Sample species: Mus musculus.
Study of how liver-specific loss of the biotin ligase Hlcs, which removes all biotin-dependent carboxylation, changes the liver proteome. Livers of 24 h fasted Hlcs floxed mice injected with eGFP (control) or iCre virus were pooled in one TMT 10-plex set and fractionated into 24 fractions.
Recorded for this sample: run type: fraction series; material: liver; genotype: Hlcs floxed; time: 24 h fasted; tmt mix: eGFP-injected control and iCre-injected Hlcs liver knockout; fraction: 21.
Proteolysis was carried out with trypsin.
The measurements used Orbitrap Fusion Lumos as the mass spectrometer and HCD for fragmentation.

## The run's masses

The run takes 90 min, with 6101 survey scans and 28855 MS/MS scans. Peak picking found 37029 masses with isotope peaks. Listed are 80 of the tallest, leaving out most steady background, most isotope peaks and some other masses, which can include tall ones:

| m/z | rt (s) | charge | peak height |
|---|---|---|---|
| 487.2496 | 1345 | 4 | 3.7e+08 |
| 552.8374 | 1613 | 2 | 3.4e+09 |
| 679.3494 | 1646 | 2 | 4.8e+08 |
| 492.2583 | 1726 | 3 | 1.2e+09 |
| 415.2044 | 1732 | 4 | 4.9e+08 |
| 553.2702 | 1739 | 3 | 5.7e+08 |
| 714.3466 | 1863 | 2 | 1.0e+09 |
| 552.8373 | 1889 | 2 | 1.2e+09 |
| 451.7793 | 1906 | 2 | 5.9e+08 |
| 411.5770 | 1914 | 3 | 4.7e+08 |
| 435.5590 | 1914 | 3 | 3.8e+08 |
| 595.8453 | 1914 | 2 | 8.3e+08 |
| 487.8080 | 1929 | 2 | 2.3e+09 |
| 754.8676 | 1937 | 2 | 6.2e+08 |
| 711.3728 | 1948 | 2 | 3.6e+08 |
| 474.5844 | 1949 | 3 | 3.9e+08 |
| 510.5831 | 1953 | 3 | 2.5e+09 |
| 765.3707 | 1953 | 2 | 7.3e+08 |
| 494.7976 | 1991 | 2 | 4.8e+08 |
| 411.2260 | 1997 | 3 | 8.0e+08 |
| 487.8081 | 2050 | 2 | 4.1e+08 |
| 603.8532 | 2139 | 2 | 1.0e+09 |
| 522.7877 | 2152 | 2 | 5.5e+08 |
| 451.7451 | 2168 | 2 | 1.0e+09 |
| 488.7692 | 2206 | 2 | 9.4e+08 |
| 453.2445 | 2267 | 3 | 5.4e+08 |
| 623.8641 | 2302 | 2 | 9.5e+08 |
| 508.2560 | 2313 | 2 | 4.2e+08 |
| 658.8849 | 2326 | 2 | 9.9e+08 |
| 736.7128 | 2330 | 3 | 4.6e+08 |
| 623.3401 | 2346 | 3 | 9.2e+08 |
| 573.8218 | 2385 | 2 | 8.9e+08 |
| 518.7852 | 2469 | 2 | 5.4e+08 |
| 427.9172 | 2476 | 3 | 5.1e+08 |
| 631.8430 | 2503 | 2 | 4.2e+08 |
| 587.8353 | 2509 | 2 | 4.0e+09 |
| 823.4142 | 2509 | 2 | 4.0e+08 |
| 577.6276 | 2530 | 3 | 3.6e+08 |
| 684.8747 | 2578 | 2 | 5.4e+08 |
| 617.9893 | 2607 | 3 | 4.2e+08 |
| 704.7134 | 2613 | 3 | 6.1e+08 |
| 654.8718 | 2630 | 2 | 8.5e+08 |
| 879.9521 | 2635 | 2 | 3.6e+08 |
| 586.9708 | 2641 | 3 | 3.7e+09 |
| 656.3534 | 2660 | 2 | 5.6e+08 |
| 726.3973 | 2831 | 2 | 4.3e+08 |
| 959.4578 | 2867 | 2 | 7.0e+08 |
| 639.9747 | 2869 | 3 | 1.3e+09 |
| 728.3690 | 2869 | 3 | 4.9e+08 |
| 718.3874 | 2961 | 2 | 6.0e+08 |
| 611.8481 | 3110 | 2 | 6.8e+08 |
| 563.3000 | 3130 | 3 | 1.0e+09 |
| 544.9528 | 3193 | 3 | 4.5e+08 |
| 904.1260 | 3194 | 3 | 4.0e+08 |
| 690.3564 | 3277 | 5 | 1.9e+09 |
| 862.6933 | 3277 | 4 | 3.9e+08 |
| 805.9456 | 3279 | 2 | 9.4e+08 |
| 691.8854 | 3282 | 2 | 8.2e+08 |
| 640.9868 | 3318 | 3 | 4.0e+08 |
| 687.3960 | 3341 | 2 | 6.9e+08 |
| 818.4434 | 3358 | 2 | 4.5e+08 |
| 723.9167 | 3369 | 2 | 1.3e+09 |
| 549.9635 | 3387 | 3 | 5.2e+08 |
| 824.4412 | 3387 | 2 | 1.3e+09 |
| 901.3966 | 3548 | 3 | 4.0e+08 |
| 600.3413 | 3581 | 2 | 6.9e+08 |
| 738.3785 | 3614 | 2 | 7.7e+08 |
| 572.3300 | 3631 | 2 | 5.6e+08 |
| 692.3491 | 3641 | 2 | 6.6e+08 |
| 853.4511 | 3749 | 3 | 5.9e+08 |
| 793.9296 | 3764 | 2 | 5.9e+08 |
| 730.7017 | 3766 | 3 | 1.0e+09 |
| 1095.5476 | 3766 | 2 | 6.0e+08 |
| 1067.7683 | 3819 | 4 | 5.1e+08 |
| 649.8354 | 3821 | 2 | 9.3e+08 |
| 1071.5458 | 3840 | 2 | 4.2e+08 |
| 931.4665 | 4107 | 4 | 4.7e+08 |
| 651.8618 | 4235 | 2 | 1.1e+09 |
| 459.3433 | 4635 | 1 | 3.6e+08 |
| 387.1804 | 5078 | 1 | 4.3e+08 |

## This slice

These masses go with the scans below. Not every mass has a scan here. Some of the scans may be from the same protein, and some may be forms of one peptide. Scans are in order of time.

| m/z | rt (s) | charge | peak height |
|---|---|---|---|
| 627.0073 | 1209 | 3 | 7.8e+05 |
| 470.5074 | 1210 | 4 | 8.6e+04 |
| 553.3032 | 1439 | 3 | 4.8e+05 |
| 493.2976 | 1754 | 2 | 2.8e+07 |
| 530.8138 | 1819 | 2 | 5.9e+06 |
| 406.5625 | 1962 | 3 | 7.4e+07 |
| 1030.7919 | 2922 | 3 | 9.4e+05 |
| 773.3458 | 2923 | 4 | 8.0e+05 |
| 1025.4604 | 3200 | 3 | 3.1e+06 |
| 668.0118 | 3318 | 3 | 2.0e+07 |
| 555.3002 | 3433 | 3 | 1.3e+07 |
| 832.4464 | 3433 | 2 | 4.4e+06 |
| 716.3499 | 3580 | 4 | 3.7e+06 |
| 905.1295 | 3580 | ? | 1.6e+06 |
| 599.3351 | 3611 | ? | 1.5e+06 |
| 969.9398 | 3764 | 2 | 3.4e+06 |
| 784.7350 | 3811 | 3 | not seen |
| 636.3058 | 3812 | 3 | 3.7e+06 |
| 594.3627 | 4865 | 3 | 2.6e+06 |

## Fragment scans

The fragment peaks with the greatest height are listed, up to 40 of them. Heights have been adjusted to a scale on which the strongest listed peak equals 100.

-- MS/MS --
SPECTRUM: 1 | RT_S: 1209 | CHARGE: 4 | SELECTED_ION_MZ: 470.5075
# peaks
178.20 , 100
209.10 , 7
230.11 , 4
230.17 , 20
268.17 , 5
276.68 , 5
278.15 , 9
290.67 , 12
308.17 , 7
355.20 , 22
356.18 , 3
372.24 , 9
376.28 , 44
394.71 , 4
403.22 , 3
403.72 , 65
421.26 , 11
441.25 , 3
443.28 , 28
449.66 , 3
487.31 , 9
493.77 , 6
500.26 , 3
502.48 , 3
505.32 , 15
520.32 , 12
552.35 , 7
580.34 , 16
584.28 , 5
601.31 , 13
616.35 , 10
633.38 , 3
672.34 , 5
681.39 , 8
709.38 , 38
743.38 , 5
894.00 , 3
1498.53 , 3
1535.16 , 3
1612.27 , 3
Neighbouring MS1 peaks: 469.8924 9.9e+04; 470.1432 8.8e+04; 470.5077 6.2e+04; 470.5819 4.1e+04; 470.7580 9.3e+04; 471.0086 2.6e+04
Top hit: [TMT6plex]-AAAHEPPTQNQEK[TMT6plex]
Posterior probability: 0.99
Source protein: Threonine--tRNA ligase 2, cytoplasmic (Tars3, Q8BLY2)
Matched peaks: 403.72 = b(6)²⁺, 376.28 = y(1), 709.38 = b(5), 443.28 = b(3), 355.20 = b(5)²⁺, 230.17 = cleaved tag, 580.34 = b(4), 505.32 = y(2), 290.67 = b(4)²⁺, 616.35 = y(3)-NH3, 372.24 = b(2), 487.31 = y(2)-H2O, 681.39 = a(5), 209.10 = int. AH, 552.35 = a(4), 493.77 = b(8)-H2O²⁺, 230.11 = int. TQ, 394.71 = b(6)-H2O²⁺, 633.38 = y(3)

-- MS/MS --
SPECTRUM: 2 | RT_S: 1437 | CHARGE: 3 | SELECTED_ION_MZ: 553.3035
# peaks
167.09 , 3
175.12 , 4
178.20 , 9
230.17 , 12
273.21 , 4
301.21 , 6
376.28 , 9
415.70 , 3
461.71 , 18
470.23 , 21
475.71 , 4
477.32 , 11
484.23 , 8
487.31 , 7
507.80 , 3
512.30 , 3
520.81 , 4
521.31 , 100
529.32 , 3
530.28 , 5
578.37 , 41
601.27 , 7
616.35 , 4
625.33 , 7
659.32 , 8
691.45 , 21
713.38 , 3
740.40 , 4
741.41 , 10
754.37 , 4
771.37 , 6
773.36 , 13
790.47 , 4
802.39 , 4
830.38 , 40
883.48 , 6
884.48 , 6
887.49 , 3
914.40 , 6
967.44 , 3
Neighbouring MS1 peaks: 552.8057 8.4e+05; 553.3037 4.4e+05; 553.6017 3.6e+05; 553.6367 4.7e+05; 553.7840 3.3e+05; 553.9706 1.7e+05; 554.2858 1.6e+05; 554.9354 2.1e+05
Top hit: [TMT6plex]-DGQENGHITTK[TMT6plex]
Posterior probability: 0.99
Source protein: Cation-independent mannose-6-phosphate receptor (Igf2r, Q07113)
Matched peaks: 578.37 = y(3), 830.38 = b(6), 691.45 = y(4), 773.36 = b(5), 230.17 = cleaved tag, 477.32 = y(2), 376.28 = y(1), 659.32 = b(4), 484.23 = b(7)²⁺, 530.28 = b(3), 475.71 = b(7)-NH3²⁺, 802.39 = a(6), 967.44 = b(7)

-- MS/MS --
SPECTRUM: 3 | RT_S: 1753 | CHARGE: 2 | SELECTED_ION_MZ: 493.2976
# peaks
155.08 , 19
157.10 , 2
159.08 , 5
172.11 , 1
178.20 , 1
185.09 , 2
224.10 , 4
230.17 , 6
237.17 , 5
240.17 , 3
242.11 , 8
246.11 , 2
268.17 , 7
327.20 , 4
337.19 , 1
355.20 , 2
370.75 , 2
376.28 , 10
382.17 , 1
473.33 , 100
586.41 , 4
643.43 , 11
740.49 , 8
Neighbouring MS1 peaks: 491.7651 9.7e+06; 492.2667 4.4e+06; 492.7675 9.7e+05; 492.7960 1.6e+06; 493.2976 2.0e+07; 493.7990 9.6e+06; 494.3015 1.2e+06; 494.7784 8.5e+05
Top hit: SASPGLPK[TMT6plex]
Posterior probability: 0.99
Source protein: Protein SET (Set, Q9EQU5)
Matched peaks: 473.33 = y(2), 155.08 = int. PG, 643.43 = y(4), 376.28 = y(1), 242.11 = int. SPG, 740.49 = y(5), 268.17 = int. PGL, 230.17 = cleaved tag, 159.08 = b(2), 586.41 = y(3), 224.10 = int. SPG-H2O, 246.11 = b(3), 185.09 = int. SP, 370.75 = y(5)²⁺, 355.20 = int. SPGL, 157.10 = int. SP-CO, 382.17 = b(5)-H2O

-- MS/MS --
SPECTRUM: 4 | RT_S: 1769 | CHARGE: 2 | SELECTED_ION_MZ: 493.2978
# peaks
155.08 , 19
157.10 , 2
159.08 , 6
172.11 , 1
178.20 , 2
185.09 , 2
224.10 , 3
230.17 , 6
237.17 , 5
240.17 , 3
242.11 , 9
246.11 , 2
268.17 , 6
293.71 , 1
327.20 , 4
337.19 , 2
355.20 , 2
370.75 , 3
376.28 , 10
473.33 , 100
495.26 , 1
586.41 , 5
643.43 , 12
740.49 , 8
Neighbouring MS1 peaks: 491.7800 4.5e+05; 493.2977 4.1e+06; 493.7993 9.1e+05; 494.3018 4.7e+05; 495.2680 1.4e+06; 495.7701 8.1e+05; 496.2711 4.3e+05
Same precursor as scan 3 and at about the same time. Recurring here: scan 3's b(2), b(3), y(1), y(2), y(3), y(4), y(5) and y(5)²⁺.
Top hit: SASPGLPK[TMT6plex]
Posterior probability: 0.99
Source protein: Protein SET (Set, Q9EQU5)
Matched peaks: 473.33 = y(2), 155.08 = int. PG, 643.43 = y(4), 376.28 = y(1), 242.11 = int. SPG, 740.49 = y(5), 230.17 = cleaved tag, 268.17 = int. PGL, 159.08 = b(2), 586.41 = y(3), 224.10 = int. SPG-H2O, 370.75 = y(5)²⁺, 185.09 = int. SP, 246.11 = b(3), 157.10 = int. SP-CO, 355.20 = int. SPGL, 495.26 = b(6)-H2O

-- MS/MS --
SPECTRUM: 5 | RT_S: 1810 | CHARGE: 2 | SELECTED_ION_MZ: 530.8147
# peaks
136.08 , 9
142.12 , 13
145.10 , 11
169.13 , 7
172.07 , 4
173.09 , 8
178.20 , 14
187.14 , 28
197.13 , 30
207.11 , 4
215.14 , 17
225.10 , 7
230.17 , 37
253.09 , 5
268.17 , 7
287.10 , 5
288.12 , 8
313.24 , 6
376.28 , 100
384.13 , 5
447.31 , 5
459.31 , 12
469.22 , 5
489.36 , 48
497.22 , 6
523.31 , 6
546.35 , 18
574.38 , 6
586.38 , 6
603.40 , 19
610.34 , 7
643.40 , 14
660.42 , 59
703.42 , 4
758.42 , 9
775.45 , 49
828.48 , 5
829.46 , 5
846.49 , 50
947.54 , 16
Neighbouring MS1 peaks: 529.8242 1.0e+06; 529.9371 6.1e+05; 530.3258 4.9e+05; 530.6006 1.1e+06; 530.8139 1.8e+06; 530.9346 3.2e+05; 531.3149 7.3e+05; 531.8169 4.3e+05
Top hit: ITADGNLK[TMT6plex]
Posterior probability: 0.99
Source protein: Molybdenum cofactor biosynthesis protein 1 (Mocs1, Q5RKZ7)
Matched peaks: 376.28 = y(1), 660.42 = y(4), 846.49 = y(6), 775.45 = y(5), 489.36 = y(2), 230.17 = cleaved tag, 197.13 = b(2)-H2O, 187.14 = a(2), 603.40 = y(3), 215.14 = b(2), 947.54 = y(7), 643.40 = y(4)-NH3, 145.10 = int. TA-CO, 758.42 = y(5)-NH3, 173.09 = int. TA, 288.12 = int. TAD, 268.17 = b(3)-H2O, 586.38 = y(3)-NH3, 828.48 = y(6)-H2O, 829.46 = y(6)-NH3, 287.10 = int. DGN, 172.07 = int. GN

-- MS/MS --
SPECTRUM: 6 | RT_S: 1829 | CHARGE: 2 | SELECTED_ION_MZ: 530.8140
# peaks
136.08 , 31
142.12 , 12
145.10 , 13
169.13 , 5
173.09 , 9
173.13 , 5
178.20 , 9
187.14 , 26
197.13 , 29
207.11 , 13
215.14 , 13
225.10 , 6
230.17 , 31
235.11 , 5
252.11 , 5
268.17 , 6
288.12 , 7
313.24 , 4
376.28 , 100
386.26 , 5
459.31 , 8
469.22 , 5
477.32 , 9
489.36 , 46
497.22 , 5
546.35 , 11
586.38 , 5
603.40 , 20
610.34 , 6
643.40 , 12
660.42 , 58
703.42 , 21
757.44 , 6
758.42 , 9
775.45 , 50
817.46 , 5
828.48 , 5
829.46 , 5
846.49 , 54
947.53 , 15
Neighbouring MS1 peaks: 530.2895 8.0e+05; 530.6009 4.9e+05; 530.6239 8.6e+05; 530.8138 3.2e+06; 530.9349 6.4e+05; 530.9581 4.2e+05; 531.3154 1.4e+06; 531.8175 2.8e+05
The same precursor as scan 5 and at about the same time. The peaks in common include scan 5's b(2), y(1), y(2), y(3), y(4), y(5), y(6) and y(7).
Top hit: ITADGNLK[TMT6plex]
Posterior probability: 0.99
Source protein: Molybdenum cofactor biosynthesis protein 1 (Mocs1, Q5RKZ7)
Matched peaks: 376.28 = y(1), 660.42 = y(4), 846.49 = y(6), 775.45 = y(5), 489.36 = y(2), 230.17 = cleaved tag, 197.13 = b(2)-H2O, 187.14 = a(2), 603.40 = y(3), 947.53 = y(7), 145.10 = int. TA-CO, 215.14 = b(2), 643.40 = y(4)-NH3, 758.42 = y(5)-NH3, 173.09 = int. TA, 288.12 = int. TAD, 268.17 = b(3)-H2O, 757.44 = y(5)-H2O, 828.48 = y(6)-H2O, 586.38 = y(3)-NH3, 829.46 = y(6)-NH3

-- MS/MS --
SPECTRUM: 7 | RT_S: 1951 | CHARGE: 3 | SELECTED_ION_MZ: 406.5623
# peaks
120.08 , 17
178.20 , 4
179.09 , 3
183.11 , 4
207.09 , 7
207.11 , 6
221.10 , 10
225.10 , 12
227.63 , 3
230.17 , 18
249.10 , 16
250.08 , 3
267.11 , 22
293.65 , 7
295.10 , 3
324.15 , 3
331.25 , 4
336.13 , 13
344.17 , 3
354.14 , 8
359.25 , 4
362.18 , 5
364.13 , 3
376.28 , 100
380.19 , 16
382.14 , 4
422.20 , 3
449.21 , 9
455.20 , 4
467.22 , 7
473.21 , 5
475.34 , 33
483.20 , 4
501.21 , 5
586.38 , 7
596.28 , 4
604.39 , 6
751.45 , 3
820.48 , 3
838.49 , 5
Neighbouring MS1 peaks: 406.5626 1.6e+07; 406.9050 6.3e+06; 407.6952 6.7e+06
Top hit: IEHSFEVK[TMT6plex]
Posterior probability: 0.99
Source protein: Pregnancy zone protein (Pzp, Q61838)
Matched peaks: 376.28 = y(1), 475.34 = y(2), 267.11 = int. EH, 230.17 = cleaved tag, 120.08 = imm(F), 249.10 = int. EH-H2O, 380.19 = b(3), 336.13 = int. EHS-H2O, 225.10 = int. HS, 449.21 = b(4)-H2O, 354.14 = int. EHS, 586.38 = y(3)-H2O, 207.09 = int. HS-H2O, 467.22 = b(4), 604.39 = y(3), 362.18 = b(3)-H2O, 838.49 = y(5), 501.21 = int. EHSF, 596.28 = b(5)-H2O, 359.25 = y(1)-NH3, 820.48 = y(5)-H2O, 751.45 = y(4)

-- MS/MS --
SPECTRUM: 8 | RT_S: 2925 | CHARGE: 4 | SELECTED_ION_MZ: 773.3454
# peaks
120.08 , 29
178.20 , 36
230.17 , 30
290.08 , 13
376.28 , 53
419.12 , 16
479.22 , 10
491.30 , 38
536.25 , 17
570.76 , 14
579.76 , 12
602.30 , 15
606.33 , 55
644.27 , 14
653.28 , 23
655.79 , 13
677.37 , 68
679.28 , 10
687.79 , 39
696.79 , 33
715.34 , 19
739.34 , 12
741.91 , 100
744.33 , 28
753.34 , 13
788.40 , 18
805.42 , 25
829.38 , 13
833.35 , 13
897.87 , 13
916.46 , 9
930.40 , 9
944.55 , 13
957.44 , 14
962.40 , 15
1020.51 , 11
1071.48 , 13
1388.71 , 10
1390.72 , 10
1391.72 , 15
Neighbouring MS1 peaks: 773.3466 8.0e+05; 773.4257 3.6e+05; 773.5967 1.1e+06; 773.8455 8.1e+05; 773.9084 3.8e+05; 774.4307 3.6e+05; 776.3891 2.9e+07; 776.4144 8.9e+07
Top hit: [TMT6plex]-STC[Carbamidomethyl]HNQNSM[Oxidation]SIC[Carbamidomethyl]EEFSQQADDK[TMT6plex]
Posterior probability: 0.99
Source protein: Pregnancy zone protein (Pzp, Q61838)
Matched peaks: 677.37 = y(4), 606.33 = y(3), 376.28 = y(1), 687.79 = b(10)-H2O²⁺, 491.30 = y(2), 696.79 = b(10)²⁺, 230.17 = cleaved tag, 120.08 = imm(F), 744.33 = b(11)-H2O²⁺, 805.42 = y(5), 653.28 = b(9)²⁺, 715.34 = b(4), 788.40 = y(5)-NH3, 536.25 = b(7)²⁺, 419.12 = int. C[Carbamidomethyl]EE, 962.40 = b(14)²⁺, 570.76 = b(8)-H2O²⁺, 957.44 = b(6), 644.27 = b(9)-H2O²⁺, 290.08 = int. C[Carbamidomethyl]E, 897.87 = b(13)²⁺, 829.38 = b(5), 833.35 = b(12)²⁺, 753.34 = b(11)²⁺, 1071.48 = b(7), 579.76 = b(8)²⁺, 1020.51 = y(7), 479.22 = b(6)²⁺, 916.46 = y(6)-NH3

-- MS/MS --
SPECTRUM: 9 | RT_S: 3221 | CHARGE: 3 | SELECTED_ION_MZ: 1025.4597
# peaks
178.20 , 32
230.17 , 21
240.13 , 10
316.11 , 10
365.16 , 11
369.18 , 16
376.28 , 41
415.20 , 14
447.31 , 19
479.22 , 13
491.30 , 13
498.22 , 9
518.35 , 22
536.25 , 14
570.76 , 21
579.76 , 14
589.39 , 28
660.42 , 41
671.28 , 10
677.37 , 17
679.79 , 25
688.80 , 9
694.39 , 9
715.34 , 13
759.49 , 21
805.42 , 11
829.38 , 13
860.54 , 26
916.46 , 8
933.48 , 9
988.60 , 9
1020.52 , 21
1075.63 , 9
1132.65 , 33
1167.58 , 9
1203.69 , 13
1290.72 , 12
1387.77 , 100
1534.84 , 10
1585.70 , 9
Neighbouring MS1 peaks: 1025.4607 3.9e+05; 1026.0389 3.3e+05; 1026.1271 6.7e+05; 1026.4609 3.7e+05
Against scan 8, this peptide measures about 16.00 Da lighter. The peaks in common include scan 8's b(6)²⁺, b(7)²⁺, b(8)²⁺, y(1), y(2), y(4), y(5) and y(7). Shifted by that mass, divided by the ion's charge: scan 8's b(10)²⁺ to 688.80.
Top hit: [TMT6plex]-STC[Carbamidomethyl]HNQNSMSIC[Carbamidomethyl]EEFSQQADDK[TMT6plex]
Posterior probability: 0.99
Source protein: Pregnancy zone protein (Pzp, Q61838)
Matched peaks: 376.28 = y(1), 679.79 = b(10)-H2O²⁺, 570.76 = b(8)-H2O²⁺, 1020.52 = y(7), 230.17 = cleaved tag, 677.37 = y(4), 536.25 = b(7)²⁺, 415.20 = b(5)²⁺, 579.76 = b(8)²⁺, 479.22 = b(6)²⁺, 715.34 = b(4), 491.30 = y(2), 829.38 = b(5), 805.42 = y(5), 1167.58 = y(8), 1585.70 = y(11), 933.48 = y(6), 688.80 = b(10)²⁺, 916.46 = y(6)-NH3

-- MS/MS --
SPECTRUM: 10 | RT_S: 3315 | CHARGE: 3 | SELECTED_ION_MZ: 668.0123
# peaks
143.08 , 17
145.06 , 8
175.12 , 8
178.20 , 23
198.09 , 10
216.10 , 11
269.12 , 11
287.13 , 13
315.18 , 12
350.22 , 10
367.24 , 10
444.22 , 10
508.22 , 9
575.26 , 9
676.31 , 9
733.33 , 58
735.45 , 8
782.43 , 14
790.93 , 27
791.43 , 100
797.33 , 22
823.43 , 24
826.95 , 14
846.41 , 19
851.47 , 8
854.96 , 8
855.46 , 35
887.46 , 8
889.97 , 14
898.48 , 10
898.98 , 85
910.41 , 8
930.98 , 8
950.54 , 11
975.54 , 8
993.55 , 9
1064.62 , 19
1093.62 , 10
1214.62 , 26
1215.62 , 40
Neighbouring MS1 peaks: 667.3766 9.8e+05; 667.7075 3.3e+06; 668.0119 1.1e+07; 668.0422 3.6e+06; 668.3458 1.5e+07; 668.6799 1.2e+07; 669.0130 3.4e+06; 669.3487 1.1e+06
Top hit: AASGAPLRPATVLGTMEM[Oxidation]GR
Posterior probability: 0.80
Other candidates: AASGAPLRPATVLGTM[Oxidation]EMGR (prob. 0.10)
The site of the modification is ambiguous.
Source protein: Aflatoxin B1 aldehyde reductase member 2 (Akr7a2, Q8CG76)
Matched peaks, assuming the first: 733.33 = y(7)-CH4SO, 1214.62 = y(12)-CH4SO, 797.33 = y(7), 846.41 = y(8)-CH4SO, 143.08 = b(2), 287.13 = b(4), 315.18 = y(3)-CH4SO, 269.12 = b(4)-H2O, 444.22 = y(4)-CH4SO, 575.26 = y(5)-CH4SO, 993.55 = b(11), 508.22 = y(4), 676.31 = y(6)-CH4SO, 975.54 = b(11)-H2O, 175.12 = y(1), 910.41 = y(8)

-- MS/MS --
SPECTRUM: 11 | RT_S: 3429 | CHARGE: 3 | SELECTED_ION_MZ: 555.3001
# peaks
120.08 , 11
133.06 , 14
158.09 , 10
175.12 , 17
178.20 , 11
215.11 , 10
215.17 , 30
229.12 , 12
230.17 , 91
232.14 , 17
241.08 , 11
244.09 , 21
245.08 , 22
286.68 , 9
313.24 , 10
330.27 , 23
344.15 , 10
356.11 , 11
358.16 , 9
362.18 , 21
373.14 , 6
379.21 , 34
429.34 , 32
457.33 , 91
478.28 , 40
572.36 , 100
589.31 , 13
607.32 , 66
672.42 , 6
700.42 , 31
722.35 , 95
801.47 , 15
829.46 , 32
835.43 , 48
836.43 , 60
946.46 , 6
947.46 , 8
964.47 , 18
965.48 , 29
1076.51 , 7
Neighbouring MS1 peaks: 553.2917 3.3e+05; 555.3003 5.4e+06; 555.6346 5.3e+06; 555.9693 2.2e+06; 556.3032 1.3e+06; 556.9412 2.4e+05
Top hit: K[TMT6plex]VDQELDEVFGR
Posterior probability: 0.85
Other candidates: [TMT6plex]-KVDQELDEVFGR (prob. 0.10)
The site of the modification is ambiguous.
Source protein: Cytochrome P450 4V2 (Cyp4v2, Q9DBW0)
Matched peaks, assuming the first: 572.36 = b(3), 722.35 = y(6), 457.33 = b(2), 230.17 = cleaved tag, 607.32 = y(5), 835.43 = y(7), 478.28 = y(4), 379.21 = y(3), 829.46 = b(5), 429.34 = a(2), 700.42 = b(4), 330.27 = a(1), 245.08 = int. DE, 244.09 = int. DQ, 362.18 = y(3)-NH3, 964.47 = y(8), 175.12 = y(1), 232.14 = y(2), 801.47 = a(5), 589.31 = y(5)-H2O, 229.12 = int. LD, 120.08 = imm(F), 215.11 = y(2)-NH3, 158.09 = y(1)-NH3, 344.15 = int. DEV, 358.16 = int. ELD, 286.68 = b(3)²⁺, 946.46 = y(8)-H2O, 672.42 = a(4), 373.14 = int. DQE

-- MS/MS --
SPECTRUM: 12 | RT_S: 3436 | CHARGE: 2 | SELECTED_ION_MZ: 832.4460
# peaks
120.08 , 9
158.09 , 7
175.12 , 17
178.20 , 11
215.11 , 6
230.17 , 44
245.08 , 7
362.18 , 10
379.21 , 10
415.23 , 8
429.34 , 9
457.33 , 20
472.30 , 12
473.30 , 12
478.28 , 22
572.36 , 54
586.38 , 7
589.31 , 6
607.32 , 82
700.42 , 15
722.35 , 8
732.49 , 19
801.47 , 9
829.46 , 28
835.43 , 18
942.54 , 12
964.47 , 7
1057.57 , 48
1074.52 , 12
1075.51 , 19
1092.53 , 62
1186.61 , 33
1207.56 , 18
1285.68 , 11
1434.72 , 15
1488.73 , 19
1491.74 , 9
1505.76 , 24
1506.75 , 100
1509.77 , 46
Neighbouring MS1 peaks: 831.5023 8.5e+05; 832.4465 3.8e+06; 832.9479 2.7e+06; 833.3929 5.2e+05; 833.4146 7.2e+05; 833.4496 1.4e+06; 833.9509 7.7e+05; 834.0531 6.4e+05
The same neutral mass as scan 11, in a different charge state and at about the same time. Recurring here: that scan's b(5), y(1), y(3), y(4), y(5), y(6), y(7) and y(8).
Top hit: K[TMT6plex]VDQELDEVFGR
Posterior probability: 0.65
Other candidates: [TMT6plex]-KVDQELDEVFGR (prob. 0.30)
The site of the modification is ambiguous.
Source protein: Cytochrome P450 4V2 (Cyp4v2, Q9DBW0)
Matched peaks, assuming the first: 607.32 = y(5), 1092.53 = y(9), 572.36 = b(3), 1057.57 = b(7), 230.17 = cleaved tag, 1186.61 = b(8), 829.46 = b(5), 478.28 = y(4), 457.33 = b(2), 1075.51 = y(9)-NH3, 1207.56 = y(10), 835.43 = y(7), 175.12 = y(1), 700.42 = b(4), 942.54 = b(6), 1074.52 = y(9)-H2O, 1285.68 = b(9), 362.18 = y(3)-NH3, 379.21 = y(3), 801.47 = a(5), 120.08 = imm(F), 429.34 = a(2), 722.35 = y(6), 158.09 = y(1)-NH3, 245.08 = int. DE, 964.47 = y(8), 215.11 = y(2)-NH3, 589.31 = y(5)-H2O

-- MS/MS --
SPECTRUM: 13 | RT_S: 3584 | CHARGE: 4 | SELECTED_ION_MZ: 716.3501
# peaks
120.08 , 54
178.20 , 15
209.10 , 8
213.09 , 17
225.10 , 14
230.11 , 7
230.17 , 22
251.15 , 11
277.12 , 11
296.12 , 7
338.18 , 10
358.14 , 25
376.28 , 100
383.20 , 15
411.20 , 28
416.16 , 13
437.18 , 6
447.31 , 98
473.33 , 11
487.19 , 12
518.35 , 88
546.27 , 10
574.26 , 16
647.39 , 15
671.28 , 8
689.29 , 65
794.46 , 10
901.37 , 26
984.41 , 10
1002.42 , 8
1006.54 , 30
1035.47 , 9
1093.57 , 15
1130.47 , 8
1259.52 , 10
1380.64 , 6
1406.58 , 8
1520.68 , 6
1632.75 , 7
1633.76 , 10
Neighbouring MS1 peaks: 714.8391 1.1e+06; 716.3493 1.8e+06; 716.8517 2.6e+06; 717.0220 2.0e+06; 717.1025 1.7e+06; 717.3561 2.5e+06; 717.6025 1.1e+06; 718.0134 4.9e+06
Top hit: TTAHYDPDTQEFILHSPDFEAAK[TMT6plex]
Posterior probability: 0.99
Source protein: Peroxisomal acyl-coenzyme A oxidase 3 (Acox3, Q9EPL9)
Matched peaks: 376.28 = y(1), 447.31 = y(2), 518.35 = y(3), 689.29 = b(6), 120.08 = imm(F), 1006.54 = y(7), 411.20 = b(4), 901.37 = b(8), 230.17 = cleaved tag, 213.09 = int. DP, 574.26 = b(5), 647.39 = y(4), 1093.57 = y(8), 383.20 = a(4), 225.10 = int. HS, 416.16 = int. HYD, 487.19 = int. AHYD, 251.15 = int. LH, 277.12 = int. EF, 984.41 = b(9)-H2O, 1259.52 = b(11), 794.46 = y(5), 546.27 = a(5), 1633.76 = b(14) M+1, 338.18 = int. LHS, 1406.58 = b(12), 1002.42 = b(9), 1130.47 = b(10), 209.10 = int. AH, 671.28 = b(6)-H2O, 230.11 = int. TQ, 1632.75 = b(14), 437.18 = int. HSPD

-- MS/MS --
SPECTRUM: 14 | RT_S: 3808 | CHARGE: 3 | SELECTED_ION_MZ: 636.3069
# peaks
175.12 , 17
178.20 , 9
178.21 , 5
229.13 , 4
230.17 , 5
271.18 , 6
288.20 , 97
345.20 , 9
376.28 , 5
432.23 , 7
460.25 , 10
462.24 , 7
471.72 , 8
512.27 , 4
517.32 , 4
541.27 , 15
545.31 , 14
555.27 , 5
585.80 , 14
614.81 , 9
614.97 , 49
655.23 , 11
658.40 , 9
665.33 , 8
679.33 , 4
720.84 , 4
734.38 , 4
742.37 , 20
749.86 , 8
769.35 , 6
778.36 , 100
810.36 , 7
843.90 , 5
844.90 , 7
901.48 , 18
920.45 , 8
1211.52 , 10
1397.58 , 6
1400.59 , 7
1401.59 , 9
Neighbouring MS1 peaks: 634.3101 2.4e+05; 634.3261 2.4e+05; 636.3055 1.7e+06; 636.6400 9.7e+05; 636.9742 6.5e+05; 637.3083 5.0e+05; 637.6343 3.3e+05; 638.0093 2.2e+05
Top hit: [TMT6plex]-DSLLQDGEFTM[Oxidation]DLR with a sodium ion in place of a proton (+21.982 Da); the site is not settled
Posterior probability: 0.90
Source protein: Profilin-1 (Pfn1, P62962)
Matched peaks: 288.20 = y(2), 614.97 = precursor-CH4SO³⁺, 901.48 = b(6), 175.12 = y(1), 545.31 = b(3), 658.40 = b(4), 345.20 = b(1), 432.23 = b(2), 271.18 = y(2)-NH3, 230.17 = cleaved tag, 734.38 = y(6)-CH4SO, 517.32 = a(3)

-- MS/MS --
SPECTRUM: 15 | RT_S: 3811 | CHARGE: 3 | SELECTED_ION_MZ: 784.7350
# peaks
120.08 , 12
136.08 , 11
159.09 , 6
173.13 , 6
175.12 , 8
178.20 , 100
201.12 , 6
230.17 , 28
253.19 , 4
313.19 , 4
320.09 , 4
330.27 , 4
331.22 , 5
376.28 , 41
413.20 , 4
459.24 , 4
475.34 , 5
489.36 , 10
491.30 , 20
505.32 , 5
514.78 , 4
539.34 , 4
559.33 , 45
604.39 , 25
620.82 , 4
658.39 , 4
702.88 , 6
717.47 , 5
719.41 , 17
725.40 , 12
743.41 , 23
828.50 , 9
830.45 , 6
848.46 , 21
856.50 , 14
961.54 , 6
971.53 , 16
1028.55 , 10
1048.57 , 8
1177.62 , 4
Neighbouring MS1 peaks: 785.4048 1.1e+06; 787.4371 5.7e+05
Top hit: [TMT6plex]-TLDPSIDGM[Oxidation]ESLEDLDK[TMT6plex]
Posterior probability: 0.99
Source protein: Aftiphilin (Aftph, Q80WT5)
Matched peaks: 559.33 = b(3), 376.28 = y(1), 230.17 = cleaved tag, 604.39 = y(3), 743.41 = b(5), 848.46 = y(5), 491.30 = y(2), 719.41 = y(4), 971.53 = b(7), 856.50 = b(6), 725.40 = b(5)-H2O, 1028.55 = b(8), 828.50 = a(6), 1048.57 = y(7), 830.45 = y(5)-H2O, 201.12 = int. SI, 961.54 = y(6), 173.13 = int. SI-CO, 331.22 = b(1), 320.09 = int. DGM[Oxidation], 413.20 = int. LDPS, 1177.62 = y(8)

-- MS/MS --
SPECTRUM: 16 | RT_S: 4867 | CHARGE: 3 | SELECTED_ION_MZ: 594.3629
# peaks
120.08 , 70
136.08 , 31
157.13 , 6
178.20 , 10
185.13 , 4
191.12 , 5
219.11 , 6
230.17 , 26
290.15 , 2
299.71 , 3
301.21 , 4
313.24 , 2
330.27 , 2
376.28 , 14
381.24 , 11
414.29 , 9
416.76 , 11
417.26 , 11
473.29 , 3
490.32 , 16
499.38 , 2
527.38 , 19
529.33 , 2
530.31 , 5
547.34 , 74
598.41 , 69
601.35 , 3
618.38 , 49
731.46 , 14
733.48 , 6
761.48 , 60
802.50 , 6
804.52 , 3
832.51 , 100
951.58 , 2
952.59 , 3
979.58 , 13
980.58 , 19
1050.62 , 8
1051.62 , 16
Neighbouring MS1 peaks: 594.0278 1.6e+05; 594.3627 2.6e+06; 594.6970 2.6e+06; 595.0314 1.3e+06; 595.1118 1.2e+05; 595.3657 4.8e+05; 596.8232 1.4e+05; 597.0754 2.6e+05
Top hit: [TMT6plex]-ALLAYAFALAGNK[TMT6plex]
Posterior probability: 0.99
Source protein: Pregnancy zone protein (Pzp, Q61838)
Matched peaks: 832.51 = b(6), 547.34 = y(3), 120.08 = imm(F), 598.41 = b(4), 761.48 = b(5), 618.38 = y(4), 136.08 = imm(Y), 230.17 = cleaved tag, 527.38 = b(3), 490.32 = y(2), 731.46 = y(5), 376.28 = y(1), 979.58 = b(7), 414.29 = b(2), 1050.62 = b(8), 802.50 = y(6), 733.48 = a(5), 157.13 = int. LA-CO, 219.11 = int. AF, 530.31 = y(3)-NH3, 191.12 = int. AF-CO, 301.21 = b(1), 185.13 = int. LA, 473.29 = y(2)-NH3, 804.52 = a(6), 601.35 = y(4)-NH3, 499.38 = a(3), 951.58 = a(7), 529.33 = y(3)-H2O, 290.15 = int. AFA

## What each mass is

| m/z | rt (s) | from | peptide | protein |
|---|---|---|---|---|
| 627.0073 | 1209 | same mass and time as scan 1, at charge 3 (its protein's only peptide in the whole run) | [TMT6plex]-AAAHEPPTQNQEK[TMT6plex] | Tars3 (rests on one peptide) |
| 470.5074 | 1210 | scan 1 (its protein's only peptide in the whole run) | [TMT6plex]-AAAHEPPTQNQEK[TMT6plex] | Tars3 (rests on one peptide) |
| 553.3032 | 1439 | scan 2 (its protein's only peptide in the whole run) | [TMT6plex]-DGQENGHITTK[TMT6plex] | Igf2r (rests on one peptide) |
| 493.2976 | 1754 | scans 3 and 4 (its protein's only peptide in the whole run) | SASPGLPK[TMT6plex] | Set (rests on one peptide) |
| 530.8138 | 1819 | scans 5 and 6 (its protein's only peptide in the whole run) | ITADGNLK[TMT6plex] | Mocs1 (rests on one peptide) |
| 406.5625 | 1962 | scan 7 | IEHSFEVK[TMT6plex] | Pzp |
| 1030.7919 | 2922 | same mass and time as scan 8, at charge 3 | [TMT6plex]-STC[Carbamidomethyl]HNQNSM[Oxidation]SIC[Carbamidomethyl]EEFSQQADDK[TMT6plex] | Pzp |
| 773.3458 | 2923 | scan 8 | [TMT6plex]-STC[Carbamidomethyl]HNQNSM[Oxidation]SIC[Carbamidomethyl]EEFSQQADDK[TMT6plex] | Pzp |
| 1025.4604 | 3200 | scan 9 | [TMT6plex]-STC[Carbamidomethyl]HNQNSMSIC[Carbamidomethyl]EEFSQQADDK[TMT6plex] | Pzp |
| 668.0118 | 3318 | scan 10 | AASGAPLRPATVLGTMEM[Oxidation]GR (site uncertain) | Akr7a2 |
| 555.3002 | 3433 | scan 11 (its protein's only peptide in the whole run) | K[TMT6plex]VDQELDEVFGR (site uncertain) | Cyp4v2 (rests on one peptide) |
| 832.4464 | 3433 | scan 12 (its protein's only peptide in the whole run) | K[TMT6plex]VDQELDEVFGR (site uncertain) | Cyp4v2 (rests on one peptide) |
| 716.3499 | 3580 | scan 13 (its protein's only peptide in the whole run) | TTAHYDPDTQEFILHSPDFEAAK[TMT6plex] | Acox3 (rests on one peptide) |
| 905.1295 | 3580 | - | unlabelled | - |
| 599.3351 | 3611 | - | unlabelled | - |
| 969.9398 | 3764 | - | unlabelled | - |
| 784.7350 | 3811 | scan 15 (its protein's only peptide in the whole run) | [TMT6plex]-TLDPSIDGM[Oxidation]ESLEDLDK[TMT6plex] | Aftph (rests on one peptide) |
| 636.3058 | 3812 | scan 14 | [TMT6plex]-DSLLQDGEFTM[Oxidation]DLR with a sodium ion in place of a proton (+21.982 Da); the site is not settled | Pfn1 |
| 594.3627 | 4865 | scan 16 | [TMT6plex]-ALLAYAFALAGNK[TMT6plex] | Pzp |

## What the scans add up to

- Scans 7, 8, 9 and 16: 3 peptides of Pregnancy zone protein (Pzp, Q61838). These scans cover residues 213-220, 275-296 and 1160-1172 of its 1495 residues.